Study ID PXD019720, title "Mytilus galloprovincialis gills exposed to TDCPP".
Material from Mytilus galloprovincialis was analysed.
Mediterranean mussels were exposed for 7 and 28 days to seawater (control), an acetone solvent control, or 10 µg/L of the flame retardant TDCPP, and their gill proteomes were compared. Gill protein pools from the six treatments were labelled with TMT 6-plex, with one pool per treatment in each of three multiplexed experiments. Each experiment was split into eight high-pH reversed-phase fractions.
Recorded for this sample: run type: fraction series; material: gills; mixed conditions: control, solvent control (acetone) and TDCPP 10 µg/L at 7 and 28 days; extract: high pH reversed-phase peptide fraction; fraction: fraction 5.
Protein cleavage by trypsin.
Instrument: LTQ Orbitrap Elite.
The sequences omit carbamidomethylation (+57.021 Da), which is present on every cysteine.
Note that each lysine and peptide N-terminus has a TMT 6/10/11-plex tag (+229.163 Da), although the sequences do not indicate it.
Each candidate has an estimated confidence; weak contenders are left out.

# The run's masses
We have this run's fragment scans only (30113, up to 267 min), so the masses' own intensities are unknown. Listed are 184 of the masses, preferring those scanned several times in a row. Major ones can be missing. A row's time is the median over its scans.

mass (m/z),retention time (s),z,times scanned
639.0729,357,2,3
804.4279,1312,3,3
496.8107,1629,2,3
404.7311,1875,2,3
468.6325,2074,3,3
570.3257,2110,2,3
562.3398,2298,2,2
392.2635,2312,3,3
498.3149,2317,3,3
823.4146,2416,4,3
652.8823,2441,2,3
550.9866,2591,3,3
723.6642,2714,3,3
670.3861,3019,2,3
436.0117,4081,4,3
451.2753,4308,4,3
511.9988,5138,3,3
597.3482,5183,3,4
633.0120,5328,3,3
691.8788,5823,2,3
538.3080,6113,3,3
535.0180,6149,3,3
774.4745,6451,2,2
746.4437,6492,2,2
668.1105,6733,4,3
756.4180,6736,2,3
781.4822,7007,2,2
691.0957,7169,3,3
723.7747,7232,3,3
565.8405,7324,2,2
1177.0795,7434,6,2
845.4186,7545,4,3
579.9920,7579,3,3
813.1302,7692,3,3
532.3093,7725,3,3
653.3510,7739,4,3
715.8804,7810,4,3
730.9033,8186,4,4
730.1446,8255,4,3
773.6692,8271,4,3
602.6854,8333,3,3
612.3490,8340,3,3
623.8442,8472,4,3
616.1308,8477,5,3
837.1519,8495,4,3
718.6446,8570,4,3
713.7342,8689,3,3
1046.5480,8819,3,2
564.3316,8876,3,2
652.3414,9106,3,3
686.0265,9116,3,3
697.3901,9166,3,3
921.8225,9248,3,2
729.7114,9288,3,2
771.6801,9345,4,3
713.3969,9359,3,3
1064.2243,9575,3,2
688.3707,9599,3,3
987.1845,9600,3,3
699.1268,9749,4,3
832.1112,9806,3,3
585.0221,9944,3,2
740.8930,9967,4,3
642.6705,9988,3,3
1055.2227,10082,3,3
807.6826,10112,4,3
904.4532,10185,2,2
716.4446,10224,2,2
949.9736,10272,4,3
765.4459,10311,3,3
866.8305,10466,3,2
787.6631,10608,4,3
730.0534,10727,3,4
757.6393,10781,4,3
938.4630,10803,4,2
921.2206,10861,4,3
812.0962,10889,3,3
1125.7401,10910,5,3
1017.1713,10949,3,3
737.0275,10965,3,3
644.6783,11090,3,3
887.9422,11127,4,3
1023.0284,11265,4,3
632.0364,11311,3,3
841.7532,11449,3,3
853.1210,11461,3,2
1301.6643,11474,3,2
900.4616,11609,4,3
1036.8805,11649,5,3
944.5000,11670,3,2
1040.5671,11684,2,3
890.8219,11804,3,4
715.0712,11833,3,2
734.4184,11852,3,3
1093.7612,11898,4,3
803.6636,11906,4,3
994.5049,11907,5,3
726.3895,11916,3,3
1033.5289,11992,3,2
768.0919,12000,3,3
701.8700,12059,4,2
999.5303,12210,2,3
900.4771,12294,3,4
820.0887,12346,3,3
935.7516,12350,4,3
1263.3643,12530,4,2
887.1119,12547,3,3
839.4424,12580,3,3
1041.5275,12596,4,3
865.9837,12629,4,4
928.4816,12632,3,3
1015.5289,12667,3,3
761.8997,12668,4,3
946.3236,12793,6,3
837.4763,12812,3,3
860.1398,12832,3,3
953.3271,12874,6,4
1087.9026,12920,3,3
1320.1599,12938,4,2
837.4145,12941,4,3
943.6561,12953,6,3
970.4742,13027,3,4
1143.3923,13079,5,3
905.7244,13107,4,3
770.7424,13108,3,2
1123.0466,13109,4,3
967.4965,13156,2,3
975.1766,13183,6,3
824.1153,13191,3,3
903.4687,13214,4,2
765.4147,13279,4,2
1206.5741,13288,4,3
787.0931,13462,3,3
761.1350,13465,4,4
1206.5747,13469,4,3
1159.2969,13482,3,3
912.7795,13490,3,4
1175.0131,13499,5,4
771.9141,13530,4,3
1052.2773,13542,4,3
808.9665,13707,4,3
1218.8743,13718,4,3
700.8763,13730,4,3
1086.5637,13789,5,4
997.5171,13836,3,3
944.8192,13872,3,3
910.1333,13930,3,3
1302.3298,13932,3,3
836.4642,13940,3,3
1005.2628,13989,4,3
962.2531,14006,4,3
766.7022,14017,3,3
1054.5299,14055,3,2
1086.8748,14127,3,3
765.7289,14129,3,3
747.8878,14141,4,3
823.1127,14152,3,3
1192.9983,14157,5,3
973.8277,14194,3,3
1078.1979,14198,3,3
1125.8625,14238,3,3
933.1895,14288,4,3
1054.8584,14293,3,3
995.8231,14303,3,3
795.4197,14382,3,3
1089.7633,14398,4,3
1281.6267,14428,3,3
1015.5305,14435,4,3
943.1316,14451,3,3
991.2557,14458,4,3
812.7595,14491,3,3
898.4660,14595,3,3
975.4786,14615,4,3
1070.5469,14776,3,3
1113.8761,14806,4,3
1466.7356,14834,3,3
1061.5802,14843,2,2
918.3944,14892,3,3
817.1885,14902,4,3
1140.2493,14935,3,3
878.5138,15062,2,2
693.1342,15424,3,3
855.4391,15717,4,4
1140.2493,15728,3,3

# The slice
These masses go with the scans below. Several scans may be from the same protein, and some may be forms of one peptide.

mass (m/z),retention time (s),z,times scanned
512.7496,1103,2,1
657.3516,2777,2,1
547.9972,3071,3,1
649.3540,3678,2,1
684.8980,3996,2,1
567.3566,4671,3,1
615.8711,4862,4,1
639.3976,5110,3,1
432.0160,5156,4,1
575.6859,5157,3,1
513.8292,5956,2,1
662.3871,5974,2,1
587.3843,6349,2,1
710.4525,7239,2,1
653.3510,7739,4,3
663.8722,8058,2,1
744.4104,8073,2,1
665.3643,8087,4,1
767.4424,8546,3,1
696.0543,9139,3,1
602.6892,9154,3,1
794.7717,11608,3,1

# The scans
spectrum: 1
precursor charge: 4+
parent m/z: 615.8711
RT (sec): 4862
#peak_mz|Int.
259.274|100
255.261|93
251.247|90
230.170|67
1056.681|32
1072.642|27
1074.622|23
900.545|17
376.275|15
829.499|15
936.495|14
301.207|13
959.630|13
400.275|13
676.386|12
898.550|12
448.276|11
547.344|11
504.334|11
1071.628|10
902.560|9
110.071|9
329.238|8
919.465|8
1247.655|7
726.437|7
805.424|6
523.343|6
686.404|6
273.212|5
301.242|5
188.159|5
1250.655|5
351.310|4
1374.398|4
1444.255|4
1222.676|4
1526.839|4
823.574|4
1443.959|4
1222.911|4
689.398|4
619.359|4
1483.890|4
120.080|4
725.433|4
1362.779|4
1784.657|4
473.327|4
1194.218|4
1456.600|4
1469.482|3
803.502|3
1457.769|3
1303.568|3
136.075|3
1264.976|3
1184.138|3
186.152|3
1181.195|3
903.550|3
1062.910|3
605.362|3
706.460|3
Interpreted peaks:
- 376.275: y1
- 959.630: y4
- 1056.681: y5
- 301.207: b1
- 448.276: b2
- 547.344: b3
- 676.386: b4
- 805.424: b5
- 919.465: b6
- 1071.628: y12-H2O 2+
- 273.212: a1
- 120.080: imm. F
- 230.170: tag ion
Top hit: AFVEENKQPPKEK, very high

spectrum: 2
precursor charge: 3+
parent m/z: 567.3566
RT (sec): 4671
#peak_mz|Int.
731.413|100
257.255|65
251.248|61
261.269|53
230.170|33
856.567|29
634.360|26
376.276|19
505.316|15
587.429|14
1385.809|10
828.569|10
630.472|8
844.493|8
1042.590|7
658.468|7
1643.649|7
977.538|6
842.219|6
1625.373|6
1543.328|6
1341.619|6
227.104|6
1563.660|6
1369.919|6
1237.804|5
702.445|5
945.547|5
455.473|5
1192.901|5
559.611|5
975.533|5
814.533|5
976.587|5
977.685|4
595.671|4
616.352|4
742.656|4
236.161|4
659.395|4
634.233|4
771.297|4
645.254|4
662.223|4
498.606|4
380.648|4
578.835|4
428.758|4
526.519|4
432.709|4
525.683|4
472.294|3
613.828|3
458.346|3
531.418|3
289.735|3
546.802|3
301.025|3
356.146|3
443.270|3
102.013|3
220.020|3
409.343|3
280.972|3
Interpreted peaks:
- 376.276: y1
- 505.316: y2
- 634.360: y3
- 731.413: y4
- 844.493: y5
- 945.547: y6
- 1042.590: y7
- 587.429: b1
- 658.468: b2
- 856.567: b4
- 616.352: y3-H2O
- 630.472: a2
- 828.569: a4
- 356.146: internal PEE
- 230.170: tag ion
Top hit: KAPTIPEEK, very high

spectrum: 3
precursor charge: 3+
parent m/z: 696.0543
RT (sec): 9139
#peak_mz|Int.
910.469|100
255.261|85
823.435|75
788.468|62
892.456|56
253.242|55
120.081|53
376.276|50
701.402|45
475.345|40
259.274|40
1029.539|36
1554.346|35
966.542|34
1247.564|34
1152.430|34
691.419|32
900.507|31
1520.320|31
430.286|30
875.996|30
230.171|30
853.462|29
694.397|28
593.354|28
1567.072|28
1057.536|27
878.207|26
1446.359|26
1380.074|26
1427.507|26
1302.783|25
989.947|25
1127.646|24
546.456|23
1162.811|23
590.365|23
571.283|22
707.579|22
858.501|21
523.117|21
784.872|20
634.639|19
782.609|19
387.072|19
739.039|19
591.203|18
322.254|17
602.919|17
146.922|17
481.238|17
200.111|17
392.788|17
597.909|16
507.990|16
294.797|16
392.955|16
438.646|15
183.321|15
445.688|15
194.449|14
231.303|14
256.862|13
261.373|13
Interpreted peaks:
- 376.276: y1
- 475.345: y2
- 590.365: y3
- 691.419: y4
- 788.468: y5
- 430.286: b2
- 593.354: b3
- 694.397: b4
- 823.435: b5
- 910.469: b6
- 1057.536: b7
- 892.456: b6-H2O
- 1029.539: a7
- 120.081: imm. F
- 230.171: tag ion
Top hit: SLYTESFIQPTDVK, very high

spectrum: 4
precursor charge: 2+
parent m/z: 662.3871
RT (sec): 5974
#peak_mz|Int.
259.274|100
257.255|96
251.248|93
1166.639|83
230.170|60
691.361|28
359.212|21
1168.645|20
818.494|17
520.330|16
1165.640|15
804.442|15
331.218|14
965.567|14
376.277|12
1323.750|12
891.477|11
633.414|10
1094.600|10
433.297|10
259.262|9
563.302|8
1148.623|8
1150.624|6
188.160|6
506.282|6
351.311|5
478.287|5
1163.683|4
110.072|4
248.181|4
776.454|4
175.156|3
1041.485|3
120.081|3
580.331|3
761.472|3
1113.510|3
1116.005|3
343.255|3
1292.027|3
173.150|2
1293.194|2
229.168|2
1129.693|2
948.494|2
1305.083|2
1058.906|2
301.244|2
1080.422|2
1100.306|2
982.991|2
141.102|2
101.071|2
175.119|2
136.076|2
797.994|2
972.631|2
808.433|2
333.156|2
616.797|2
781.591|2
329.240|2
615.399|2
Interpreted peaks:
- 376.277: y1
- 433.297: y2
- 520.330: y3
- 633.414: y4
- 761.472: y5
- 818.494: y6
- 965.567: y7
- 359.212: b1
- 506.282: b2
- 563.302: b3
- 691.361: b4
- 804.442: b5
- 891.477: b6
- 948.494: b7
- 615.399: y4-H2O
- 331.218: a1
- 478.287: a2
- 776.454: a5
- 333.156: internal FGQ
- 101.071: imm. Q
- 120.081: imm. F
- 230.170: tag ion
Top hit: EFGQLSGK, very high

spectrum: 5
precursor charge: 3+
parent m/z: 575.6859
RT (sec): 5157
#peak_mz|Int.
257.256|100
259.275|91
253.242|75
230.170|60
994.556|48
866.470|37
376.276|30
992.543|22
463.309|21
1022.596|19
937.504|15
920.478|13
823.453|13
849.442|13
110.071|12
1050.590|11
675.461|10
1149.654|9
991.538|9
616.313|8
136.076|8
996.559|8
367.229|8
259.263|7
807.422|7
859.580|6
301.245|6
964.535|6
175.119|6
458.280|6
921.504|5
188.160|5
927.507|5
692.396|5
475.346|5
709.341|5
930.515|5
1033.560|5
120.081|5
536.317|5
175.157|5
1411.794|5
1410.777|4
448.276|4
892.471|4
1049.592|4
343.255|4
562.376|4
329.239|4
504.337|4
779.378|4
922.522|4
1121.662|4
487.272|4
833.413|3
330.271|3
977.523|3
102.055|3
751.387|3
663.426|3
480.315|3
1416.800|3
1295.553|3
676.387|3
Interpreted peaks:
- 376.276: y1
- 463.309: y2
- 675.461: y4
- 859.580: y6
- 367.229: b1
- 480.315: b2
- 866.470: b5
- 937.504: b6
- 1050.590: b7
- 1149.654: b8
- 536.317: y8-H2O 2+
- 849.442: b5-NH3
- 920.478: b6-NH3
- 1033.560: b7-NH3
- 1022.596: a7
- 1121.662: a8
- 110.071: imm. H
- 230.170: tag ion
Top hit: HLRDDAIVLSK, very high

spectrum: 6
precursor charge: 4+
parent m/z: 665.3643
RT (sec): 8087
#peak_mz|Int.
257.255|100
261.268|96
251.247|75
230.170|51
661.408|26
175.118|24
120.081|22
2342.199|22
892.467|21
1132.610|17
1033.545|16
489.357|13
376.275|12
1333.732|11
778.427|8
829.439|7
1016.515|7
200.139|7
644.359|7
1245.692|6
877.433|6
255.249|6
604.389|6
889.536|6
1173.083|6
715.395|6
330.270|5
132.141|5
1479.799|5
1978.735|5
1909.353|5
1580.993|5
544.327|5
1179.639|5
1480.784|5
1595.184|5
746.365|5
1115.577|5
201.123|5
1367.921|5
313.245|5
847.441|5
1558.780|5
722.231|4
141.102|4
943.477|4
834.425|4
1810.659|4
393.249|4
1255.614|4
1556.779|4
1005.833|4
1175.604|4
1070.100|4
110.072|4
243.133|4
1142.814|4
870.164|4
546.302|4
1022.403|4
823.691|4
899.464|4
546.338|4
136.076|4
Interpreted peaks:
- 175.118: y1
- 1033.545: y6
- 1132.610: y7
- 1245.692: y8
- 1479.799: y10
- 1179.639: b6
- 1016.515: y6-NH3
- 1115.577: y7-NH3
- 120.081: imm. F
- 230.170: tag ion
Top hit: KDQDSFFSLVEENKER, high

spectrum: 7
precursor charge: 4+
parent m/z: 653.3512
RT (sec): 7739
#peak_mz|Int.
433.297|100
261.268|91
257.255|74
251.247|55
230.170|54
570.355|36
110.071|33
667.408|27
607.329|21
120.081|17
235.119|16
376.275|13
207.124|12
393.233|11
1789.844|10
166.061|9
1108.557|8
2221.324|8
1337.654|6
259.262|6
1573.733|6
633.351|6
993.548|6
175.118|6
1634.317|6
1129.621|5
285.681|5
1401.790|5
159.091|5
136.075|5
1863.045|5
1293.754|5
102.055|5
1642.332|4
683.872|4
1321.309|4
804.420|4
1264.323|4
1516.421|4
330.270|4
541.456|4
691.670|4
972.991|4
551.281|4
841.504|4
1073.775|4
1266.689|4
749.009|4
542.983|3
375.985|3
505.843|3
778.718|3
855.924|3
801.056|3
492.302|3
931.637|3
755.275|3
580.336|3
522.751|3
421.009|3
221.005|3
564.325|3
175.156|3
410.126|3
Interpreted peaks:
- 376.275: y1
- 433.297: y2
- 570.355: y3
- 285.681: y3 2+
- 667.408: y4
- 393.233: b1
- 492.302: b2
- 607.329: b3
- 633.351: b6 2+
- 683.872: b7 2+
- 102.055: imm. E
- 110.071: imm. H
- 120.081: imm. F
- 136.075: imm. Y
- 159.091: imm. W
- 230.170: tag ion
Top hit: YVDKWDTSFEVDPHGK, very high

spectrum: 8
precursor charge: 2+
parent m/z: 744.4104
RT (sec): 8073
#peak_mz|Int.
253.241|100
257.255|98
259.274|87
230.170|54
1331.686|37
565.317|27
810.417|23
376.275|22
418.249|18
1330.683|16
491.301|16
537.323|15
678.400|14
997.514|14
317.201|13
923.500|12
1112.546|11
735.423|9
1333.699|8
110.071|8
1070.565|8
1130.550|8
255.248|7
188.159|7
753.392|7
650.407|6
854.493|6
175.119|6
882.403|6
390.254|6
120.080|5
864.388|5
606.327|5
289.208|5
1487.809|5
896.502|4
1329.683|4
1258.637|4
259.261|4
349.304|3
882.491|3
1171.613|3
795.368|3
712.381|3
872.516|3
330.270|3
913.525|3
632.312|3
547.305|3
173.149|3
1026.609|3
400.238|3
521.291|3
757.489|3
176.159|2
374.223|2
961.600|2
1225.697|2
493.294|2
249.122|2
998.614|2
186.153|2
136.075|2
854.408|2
Interpreted peaks:
- 376.275: y1
- 491.301: y2
- 606.327: y3
- 753.392: y4
- 810.417: y5
- 923.500: y6
- 1070.565: y7
- 1171.613: y8
- 317.201: b1
- 418.249: b2
- 565.317: b3
- 678.400: b4
- 735.423: b5
- 882.491: b6
- 997.514: b7
- 1112.546: b8
- 400.238: b2-H2O
- 547.305: b3-H2O
- 289.208: a1
- 390.254: a2
- 537.323: a3
- 650.407: a4
- 854.493: a6
- 1487.809: p
- 120.080: imm. F
- 230.170: tag ion
Top hit: STFIGFDDK, very high

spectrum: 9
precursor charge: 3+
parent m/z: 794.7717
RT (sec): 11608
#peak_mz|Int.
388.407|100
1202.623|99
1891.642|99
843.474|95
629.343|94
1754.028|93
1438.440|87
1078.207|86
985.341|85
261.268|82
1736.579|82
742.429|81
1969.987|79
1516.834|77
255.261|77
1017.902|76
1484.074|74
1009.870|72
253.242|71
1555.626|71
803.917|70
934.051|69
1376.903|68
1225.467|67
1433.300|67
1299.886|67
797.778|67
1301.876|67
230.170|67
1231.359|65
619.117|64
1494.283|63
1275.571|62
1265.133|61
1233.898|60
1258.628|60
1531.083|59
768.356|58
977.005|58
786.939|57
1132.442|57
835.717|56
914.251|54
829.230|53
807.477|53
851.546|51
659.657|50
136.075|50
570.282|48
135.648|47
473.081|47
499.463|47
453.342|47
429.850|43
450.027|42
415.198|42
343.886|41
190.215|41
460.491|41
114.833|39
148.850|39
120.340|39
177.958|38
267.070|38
Interpreted peaks:
- 807.477: y5
- 629.343: b4
- 742.429: b5
- 843.474: b6
- 1202.623: b9
- 136.075: imm. Y
- 230.170: tag ion
Top hit: DQGVLTLMDPYLTTTQK, high

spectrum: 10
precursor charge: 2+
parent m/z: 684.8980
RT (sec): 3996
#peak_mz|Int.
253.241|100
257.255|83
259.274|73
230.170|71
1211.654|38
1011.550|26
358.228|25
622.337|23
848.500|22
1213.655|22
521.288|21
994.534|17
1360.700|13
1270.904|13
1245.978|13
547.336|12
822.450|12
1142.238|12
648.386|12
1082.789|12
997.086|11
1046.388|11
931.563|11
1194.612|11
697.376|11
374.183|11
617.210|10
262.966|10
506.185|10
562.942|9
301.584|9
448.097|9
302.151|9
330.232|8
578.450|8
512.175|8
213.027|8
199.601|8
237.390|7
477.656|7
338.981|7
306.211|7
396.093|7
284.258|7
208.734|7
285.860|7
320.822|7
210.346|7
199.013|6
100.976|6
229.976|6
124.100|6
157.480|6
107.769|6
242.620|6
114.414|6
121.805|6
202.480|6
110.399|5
Interpreted peaks:
- 547.336: y3
- 648.386: y4
- 848.500: y6
- 1011.550: y7
- 358.228: b1
- 521.288: b2
- 622.337: b3
- 822.450: b5
- 994.534: y7-NH3
- 330.232: a1
- 230.170: tag ion
Top hit: QYTVTNGK, very high

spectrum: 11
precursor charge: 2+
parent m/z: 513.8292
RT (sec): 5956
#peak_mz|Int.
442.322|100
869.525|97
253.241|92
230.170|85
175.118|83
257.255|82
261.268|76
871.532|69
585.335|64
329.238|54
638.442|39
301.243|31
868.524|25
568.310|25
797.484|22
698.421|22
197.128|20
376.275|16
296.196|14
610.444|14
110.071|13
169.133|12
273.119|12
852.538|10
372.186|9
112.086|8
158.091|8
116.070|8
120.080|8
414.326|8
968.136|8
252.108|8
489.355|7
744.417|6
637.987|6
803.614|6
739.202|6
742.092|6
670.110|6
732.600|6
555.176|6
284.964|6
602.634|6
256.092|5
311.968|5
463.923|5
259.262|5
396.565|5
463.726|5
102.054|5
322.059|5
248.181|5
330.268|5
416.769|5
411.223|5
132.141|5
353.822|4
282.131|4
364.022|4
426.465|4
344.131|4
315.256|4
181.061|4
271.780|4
Interpreted peaks:
- 175.118: y1
- 585.335: y5
- 698.421: y6
- 329.238: b1
- 442.322: b2
- 638.442: b4
- 852.538: b6
- 158.091: y1-NH3
- 273.119: y2-NH3
- 372.186: y3-NH3
- 568.310: y5-NH3
- 301.243: a1
- 414.326: a2
- 610.444: a4
- 296.196: internal PVV
- 411.223: internal PVVD
- 112.086: imm. R-NH3
- 230.170: tag ion
Top hit: VIPVVDR, moderate

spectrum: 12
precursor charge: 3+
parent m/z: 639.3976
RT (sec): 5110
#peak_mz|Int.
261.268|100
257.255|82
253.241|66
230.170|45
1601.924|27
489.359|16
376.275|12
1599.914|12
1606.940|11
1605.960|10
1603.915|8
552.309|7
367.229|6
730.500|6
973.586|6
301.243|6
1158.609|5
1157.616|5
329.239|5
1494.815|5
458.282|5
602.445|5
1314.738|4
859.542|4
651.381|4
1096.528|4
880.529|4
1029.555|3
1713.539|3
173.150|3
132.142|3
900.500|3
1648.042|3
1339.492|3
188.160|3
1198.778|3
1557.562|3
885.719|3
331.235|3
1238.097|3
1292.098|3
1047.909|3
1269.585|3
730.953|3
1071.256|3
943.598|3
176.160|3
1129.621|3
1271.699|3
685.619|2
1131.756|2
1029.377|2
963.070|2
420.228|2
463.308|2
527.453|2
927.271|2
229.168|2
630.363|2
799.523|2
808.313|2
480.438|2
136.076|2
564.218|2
Interpreted peaks:
- 376.275: y1
- 489.359: y2
- 602.445: y3
- 730.500: y4
- 859.542: y5
- 973.586: y6
- 329.239: b1
- 458.282: b2
- 943.598: b4
- 1314.738: b7
- 301.243: a1
- 230.170: tag ion
Top hit: VEKQNEQILK, high

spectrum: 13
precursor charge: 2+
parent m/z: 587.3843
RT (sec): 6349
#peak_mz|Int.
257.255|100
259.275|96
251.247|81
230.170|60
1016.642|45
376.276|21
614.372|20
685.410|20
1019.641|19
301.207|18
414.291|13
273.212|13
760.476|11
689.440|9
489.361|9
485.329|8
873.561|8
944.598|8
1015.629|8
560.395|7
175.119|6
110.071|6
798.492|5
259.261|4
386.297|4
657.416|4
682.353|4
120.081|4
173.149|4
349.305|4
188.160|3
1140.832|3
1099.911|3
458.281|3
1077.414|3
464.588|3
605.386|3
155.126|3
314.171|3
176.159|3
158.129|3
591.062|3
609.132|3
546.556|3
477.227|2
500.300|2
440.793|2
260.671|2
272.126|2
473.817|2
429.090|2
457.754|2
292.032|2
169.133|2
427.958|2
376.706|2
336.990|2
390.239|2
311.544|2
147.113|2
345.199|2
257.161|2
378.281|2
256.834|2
Interpreted peaks:
- 376.276: y1
- 489.361: y2
- 560.395: y3
- 689.440: y4
- 760.476: y5
- 873.561: y6
- 301.207: b1
- 414.291: b2
- 485.329: b3
- 614.372: b4
- 685.410: b5
- 798.492: b6
- 273.212: a1
- 386.297: a2
- 657.416: a5
- 272.126: internal AEA
- 314.171: internal LAE
- 230.170: tag ion
Top hit: ALAEALK, very high

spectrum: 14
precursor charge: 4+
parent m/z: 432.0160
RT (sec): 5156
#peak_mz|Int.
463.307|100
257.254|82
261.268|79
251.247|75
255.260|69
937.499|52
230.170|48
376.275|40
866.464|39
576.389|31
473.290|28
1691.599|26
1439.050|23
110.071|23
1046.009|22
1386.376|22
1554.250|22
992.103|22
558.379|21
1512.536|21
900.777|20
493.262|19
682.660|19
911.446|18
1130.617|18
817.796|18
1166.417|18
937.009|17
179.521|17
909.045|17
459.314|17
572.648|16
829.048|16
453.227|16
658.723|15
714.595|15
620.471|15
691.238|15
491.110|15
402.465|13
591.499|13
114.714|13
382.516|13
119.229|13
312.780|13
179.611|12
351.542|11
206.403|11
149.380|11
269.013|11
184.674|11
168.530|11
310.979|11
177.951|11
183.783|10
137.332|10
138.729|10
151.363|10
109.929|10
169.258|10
Same neutral mass as scan 5, at another charge and at about the same time. Recurring here: scan 5's b5, b6, y1 and y2.
Interpreted peaks:
- 376.275: y1
- 463.307: y2
- 576.389: y3
- 866.464: b5
- 937.499: b6
- 558.379: y3-H2O
- 110.071: imm. H
- 230.170: tag ion
Top hit: HLRDDAIVLSK, very high

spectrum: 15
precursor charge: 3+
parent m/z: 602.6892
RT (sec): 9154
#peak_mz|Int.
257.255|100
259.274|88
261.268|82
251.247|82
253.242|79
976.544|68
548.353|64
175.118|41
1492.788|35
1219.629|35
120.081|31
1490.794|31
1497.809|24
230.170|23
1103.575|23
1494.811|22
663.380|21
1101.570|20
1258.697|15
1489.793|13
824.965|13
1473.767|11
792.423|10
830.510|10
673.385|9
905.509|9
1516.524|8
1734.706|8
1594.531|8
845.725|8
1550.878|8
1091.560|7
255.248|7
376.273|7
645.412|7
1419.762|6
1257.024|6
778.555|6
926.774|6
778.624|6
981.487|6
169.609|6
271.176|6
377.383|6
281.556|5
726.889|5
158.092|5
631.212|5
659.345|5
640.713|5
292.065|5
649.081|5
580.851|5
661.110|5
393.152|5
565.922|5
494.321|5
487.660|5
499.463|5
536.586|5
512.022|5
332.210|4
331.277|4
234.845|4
Interpreted peaks:
- 175.118: y1
- 548.353: y4
- 663.380: y5
- 792.423: y6
- 905.509: y7
- 976.544: y8
- 1091.560: y9
- 1219.629: y11
- 830.510: b4
- 1258.697: b8
- 158.092: y1-NH3
- 271.176: y2-NH3
- 120.081: imm. F
- 230.170: tag ion
Top hit: KGADALEDFLIR, very high

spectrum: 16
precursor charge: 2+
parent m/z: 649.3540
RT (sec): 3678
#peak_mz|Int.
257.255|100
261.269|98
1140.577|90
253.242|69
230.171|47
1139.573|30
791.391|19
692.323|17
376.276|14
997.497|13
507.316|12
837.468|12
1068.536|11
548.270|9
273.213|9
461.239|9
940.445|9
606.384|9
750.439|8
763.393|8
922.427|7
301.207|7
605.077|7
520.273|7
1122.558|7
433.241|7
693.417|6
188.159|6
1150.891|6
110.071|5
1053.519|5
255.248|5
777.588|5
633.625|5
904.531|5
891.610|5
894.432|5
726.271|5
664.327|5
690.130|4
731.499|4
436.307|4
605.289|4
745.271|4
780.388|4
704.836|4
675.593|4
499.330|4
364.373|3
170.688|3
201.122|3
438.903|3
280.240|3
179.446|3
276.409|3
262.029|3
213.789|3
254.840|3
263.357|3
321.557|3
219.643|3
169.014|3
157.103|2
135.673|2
Interpreted peaks:
- 376.276: y1
- 507.316: y2
- 606.384: y3
- 693.417: y4
- 750.439: y5
- 837.468: y6
- 997.497: y7
- 301.207: b1
- 461.239: b2
- 548.270: b3
- 605.289: b4
- 692.323: b5
- 791.391: b6
- 922.427: b7
- 273.213: a1
- 433.241: a2
- 520.273: a3
- 664.327: a5
- 763.393: a6
- 894.432: a7
- 230.171: tag ion
Top hit: ACSGSVMK, very high

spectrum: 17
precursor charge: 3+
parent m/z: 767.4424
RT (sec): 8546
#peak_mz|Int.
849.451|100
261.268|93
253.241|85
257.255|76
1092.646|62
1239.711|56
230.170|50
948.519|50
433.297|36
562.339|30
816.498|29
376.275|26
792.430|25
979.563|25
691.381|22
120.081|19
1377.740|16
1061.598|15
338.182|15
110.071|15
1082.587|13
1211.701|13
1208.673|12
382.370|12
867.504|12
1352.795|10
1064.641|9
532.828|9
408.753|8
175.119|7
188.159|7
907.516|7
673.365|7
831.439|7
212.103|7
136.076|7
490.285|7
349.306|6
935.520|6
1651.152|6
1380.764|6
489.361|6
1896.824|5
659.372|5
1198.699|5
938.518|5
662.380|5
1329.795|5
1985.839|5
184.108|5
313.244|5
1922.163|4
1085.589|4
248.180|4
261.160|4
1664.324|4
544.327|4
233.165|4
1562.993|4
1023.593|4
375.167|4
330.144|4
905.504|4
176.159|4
Interpreted peaks:
- 376.275: y1
- 433.297: y2
- 562.339: y3
- 691.381: y4
- 792.430: y5
- 849.451: y6
- 948.519: y7
- 1061.598: y8
- 1208.673: y9
- 816.498: b3
- 408.753: b3 2+
- 979.563: b4
- 490.285: b4 2+
- 1092.646: b5
- 1239.711: b6
- 1352.795: b7
- 544.327: y3-H2O
- 673.365: y4-H2O
- 831.439: y6-H2O
- 233.165: internal LF-CO
- 261.160: internal LF
- 120.081: imm. F
- 136.076: imm. Y
- 230.170: tag ion
Top hit: KNDYLFLVGTEEGK, very high

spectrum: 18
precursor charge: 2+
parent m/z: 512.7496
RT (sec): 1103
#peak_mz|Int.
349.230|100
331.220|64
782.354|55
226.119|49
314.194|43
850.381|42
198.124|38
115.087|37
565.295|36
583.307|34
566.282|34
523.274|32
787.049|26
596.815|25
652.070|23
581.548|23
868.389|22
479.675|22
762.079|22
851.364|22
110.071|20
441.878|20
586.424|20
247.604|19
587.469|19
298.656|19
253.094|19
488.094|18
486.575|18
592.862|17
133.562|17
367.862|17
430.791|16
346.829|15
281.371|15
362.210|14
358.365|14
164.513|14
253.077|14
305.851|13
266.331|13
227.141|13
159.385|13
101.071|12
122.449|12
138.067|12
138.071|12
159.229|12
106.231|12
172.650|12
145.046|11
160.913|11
Interpreted peaks: -
Top hit: no confident match

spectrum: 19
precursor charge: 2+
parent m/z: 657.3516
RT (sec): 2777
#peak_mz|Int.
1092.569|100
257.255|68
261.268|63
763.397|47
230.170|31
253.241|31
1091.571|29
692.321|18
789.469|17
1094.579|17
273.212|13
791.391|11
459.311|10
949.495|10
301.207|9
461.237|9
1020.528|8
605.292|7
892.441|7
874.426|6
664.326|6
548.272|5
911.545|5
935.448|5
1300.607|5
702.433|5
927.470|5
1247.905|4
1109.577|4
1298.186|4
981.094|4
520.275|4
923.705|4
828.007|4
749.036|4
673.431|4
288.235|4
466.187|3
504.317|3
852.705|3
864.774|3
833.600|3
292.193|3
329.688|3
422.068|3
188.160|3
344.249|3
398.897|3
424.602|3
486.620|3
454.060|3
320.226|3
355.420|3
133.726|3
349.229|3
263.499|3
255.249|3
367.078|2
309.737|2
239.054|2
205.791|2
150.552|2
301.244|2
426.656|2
Relative to scan 16, the neutral mass is about 16.00 Da heavier. Shared peaks include that scan's b1, b2, b3, b4, b5 and b6.
Interpreted peaks:
- 301.207: b1
- 461.237: b2
- 548.272: b3
- 605.292: b4
- 692.321: b5
- 791.391: b6
- 459.311: y2-CH4SO
- 702.433: y5-CH4SO
- 789.469: y6-CH4SO
- 949.495: y7-CH4SO
- 874.426: b7-CH4SO
- 273.212: a1
- 520.275: a3
- 664.326: a5
- 763.397: a6
- 230.170: tag ion
Top hit: ACSGSVM(+15.99)K, high

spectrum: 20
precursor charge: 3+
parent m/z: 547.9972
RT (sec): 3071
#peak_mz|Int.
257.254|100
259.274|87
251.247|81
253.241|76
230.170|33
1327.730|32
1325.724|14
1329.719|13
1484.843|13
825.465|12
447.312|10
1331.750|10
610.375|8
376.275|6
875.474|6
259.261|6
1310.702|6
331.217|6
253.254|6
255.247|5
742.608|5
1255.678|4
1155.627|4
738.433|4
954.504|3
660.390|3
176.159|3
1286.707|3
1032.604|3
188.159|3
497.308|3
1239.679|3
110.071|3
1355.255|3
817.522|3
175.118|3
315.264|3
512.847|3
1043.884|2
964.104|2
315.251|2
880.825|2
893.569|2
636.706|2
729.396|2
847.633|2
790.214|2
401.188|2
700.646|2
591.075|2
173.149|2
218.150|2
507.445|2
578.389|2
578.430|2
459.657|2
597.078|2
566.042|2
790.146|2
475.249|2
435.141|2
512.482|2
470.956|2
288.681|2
Interpreted peaks:
- 376.275: y1
- 447.312: y2
- 610.375: y3
- 738.433: y4
- 825.465: y5
- 954.504: y6
- 331.217: b1
- 817.522: b3
- 1032.604: b5
- 230.170: tag ion
Top hit: TKESQYAK, high

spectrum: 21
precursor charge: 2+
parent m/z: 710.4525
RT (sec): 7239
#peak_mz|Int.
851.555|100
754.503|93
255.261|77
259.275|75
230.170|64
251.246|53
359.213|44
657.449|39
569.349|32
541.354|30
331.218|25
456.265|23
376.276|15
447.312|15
Interpreted peaks:
- 376.276: y1
- 447.312: y2
- 657.449: y4
- 754.503: y5
- 851.555: y6
- 359.213: b1
- 456.265: b2
- 569.349: b3
- 331.218: a1
- 541.354: a3
- 230.170: tag ion
Top hit: EPLPPPLAK, very high

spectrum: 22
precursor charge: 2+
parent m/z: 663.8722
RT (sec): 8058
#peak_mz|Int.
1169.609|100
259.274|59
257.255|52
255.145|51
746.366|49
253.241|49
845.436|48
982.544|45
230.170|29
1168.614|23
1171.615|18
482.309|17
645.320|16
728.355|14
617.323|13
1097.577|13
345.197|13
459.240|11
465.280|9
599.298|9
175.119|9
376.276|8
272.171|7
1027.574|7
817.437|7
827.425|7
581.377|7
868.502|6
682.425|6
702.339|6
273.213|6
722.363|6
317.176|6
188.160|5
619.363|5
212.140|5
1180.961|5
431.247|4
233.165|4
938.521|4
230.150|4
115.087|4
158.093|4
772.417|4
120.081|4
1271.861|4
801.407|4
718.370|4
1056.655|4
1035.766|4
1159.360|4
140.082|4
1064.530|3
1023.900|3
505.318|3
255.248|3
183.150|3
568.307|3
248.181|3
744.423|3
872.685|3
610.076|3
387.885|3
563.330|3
Interpreted peaks:
- 175.119: y1
- 272.171: y2
- 482.309: y4
- 581.377: y5
- 682.425: y6
- 868.502: y7
- 982.544: y8
- 345.197: b1
- 459.240: b2
- 645.320: b3
- 746.366: b4
- 845.436: b5
- 158.093: y1-NH3
- 255.145: y2-NH3
- 465.280: y4-NH3
- 728.355: b4-H2O
- 827.425: b5-H2O
- 431.247: a2
- 617.323: a3
- 718.370: a4
- 817.437: a5
- 230.170: tag ion
Top hit: DNWTVPLPR, very high

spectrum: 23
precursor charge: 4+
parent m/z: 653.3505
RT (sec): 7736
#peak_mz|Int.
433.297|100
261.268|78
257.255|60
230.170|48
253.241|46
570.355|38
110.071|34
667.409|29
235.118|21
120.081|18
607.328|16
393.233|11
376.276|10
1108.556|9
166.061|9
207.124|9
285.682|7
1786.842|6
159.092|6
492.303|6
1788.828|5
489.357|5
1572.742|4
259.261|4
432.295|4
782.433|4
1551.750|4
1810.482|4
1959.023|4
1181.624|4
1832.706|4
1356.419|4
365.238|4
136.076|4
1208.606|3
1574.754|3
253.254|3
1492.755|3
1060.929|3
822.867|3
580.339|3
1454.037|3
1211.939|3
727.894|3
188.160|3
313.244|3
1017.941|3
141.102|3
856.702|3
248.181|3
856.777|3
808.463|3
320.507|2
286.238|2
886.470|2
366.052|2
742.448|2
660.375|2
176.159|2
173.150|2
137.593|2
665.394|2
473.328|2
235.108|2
The same precursor as scan 7 and at about the same time. The peaks in common include scan 7's b1, b2, b3, y1, y2, y3, y3 2+ and y4.
Interpreted peaks:
- 376.276: y1
- 433.297: y2
- 570.355: y3
- 285.682: y3 2+
- 667.409: y4
- 782.433: y5
- 393.233: b1
- 492.303: b2
- 607.328: b3
- 365.238: a1
- 207.124: internal PH-CO
- 235.108: internal SF
- 235.118: internal PH
- 110.071: imm. H
- 120.081: imm. F
- 136.076: imm. Y
- 159.092: imm. W
- 230.170: tag ion
Top hit: YVDKWDTSFEVDPHGK, very high

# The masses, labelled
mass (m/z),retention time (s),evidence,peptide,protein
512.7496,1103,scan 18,unknown,-
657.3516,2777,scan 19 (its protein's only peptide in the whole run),ACSGSVM(+15.99)K,EGF-like domain-containing protein (A0A8B6FHI8) (rests on one peptide)
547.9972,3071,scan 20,TKESQYAK,Dolichyl-diphosphooligosaccharide--protein glycosyltransferase subunit 2 (A0A8B6DX16)
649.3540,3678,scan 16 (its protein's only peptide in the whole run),ACSGSVMK,EGF-like domain-containing protein (A0A8B6FHI8) (rests on one peptide)
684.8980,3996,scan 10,QYTVTNGK,Uncharacterized protein (A0A8B6E1M7)
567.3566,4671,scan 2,KAPTIPEEK,Dolichyl-diphosphooligosaccharide--protein glycosyltransferase subunit 2 (A0A8B6DX16)
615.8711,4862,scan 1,AFVEENKQPPKEK,Dynein regulatry complex protein 1 (A0A8B6DGU4)
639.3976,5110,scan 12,VEKQNEQILK,Transporter (A0A8B6D558)
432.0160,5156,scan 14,HLRDDAIVLSK,Dolichyl-diphosphooligosaccharide--protein glycosyltransferase subunit 2 (A0A8B6DX16)
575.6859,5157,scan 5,HLRDDAIVLSK,Dolichyl-diphosphooligosaccharide--protein glycosyltransferase subunit 2 (A0A8B6DX16)
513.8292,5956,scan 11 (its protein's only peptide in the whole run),VIPVVDR (uncertain),"TIR domain-containing protein (A0A8B6CRQ5), if the peptide is right (rests on one peptide)"
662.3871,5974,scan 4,EFGQLSGK,Dolichyl-diphosphooligosaccharide--protein glycosyltransferase subunit 2 (A0A8B6DX16)
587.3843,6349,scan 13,ALAEALK,Dolichyl-diphosphooligosaccharide--protein glycosyltransferase subunit 2 (A0A8B6DX16)
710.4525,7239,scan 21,EPLPPPLAK,Uncharacterized protein (A0A8B6D2K8)
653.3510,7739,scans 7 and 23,YVDKWDTSFEVDPHGK,Transporter (A0A8B6D558)
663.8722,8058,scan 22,DNWTVPLPR,RNA helicase (A0A8B6C6W9)
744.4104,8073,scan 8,STFIGFDDK,Uncharacterized protein (A0A8B6E1M7)
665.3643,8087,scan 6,KDQDSFFSLVEENKER,Transporter (A0A8B6D558)
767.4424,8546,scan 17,KNDYLFLVGTEEGK,"Dynein intermediate chain 1, axonemal (A0A8B6GJK9)"
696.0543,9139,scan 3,SLYTESFIQPTDVK,Uncharacterized protein (A0A8B6D2K8)
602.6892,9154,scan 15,KGADALEDFLIR,RNA helicase (A0A8B6C6W9)
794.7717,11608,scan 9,DQGVLTLMDPYLTTTQK,Uncharacterized protein (A0A8B6D2K8)

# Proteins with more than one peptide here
- Scans 2, 4, 5, 13, 14 and 20: 5 peptides of Dolichyl-diphosphooligosaccharide--protein glycosyltransferase subunit 2 (MGAL_10B046486, A0A8B6DX16). These scans cover residues 145-151, 220-228, 308-318, 472-479 and 514-521 of its 652 residues.
- Scans 3, 9 and 21: 3 peptides of Uncharacterized protein (MGAL_10B045587, A0A8B6D2K8). These scans cover residues 42-50, 179-195 and 276-289 of its 334 residues.
- Scans 6, 7, 12 and 23: 3 peptides of Transporter (MGAL_10B083936, A0A8B6D558). These scans cover residues 16-25, 31-46 and 642-657 of its 689 residues.
- Scans 8 and 10: 2 peptides of Uncharacterized protein (MGAL_10B080772, A0A8B6E1M7). These scans cover residues 90-97 and 120-128 of its 218 residues.
- Scans 15 and 22: 2 peptides of RNA helicase (MGAL_10B055358, A0A8B6C6W9). These scans cover residues 302-310 and 619-630 of its 820 residues.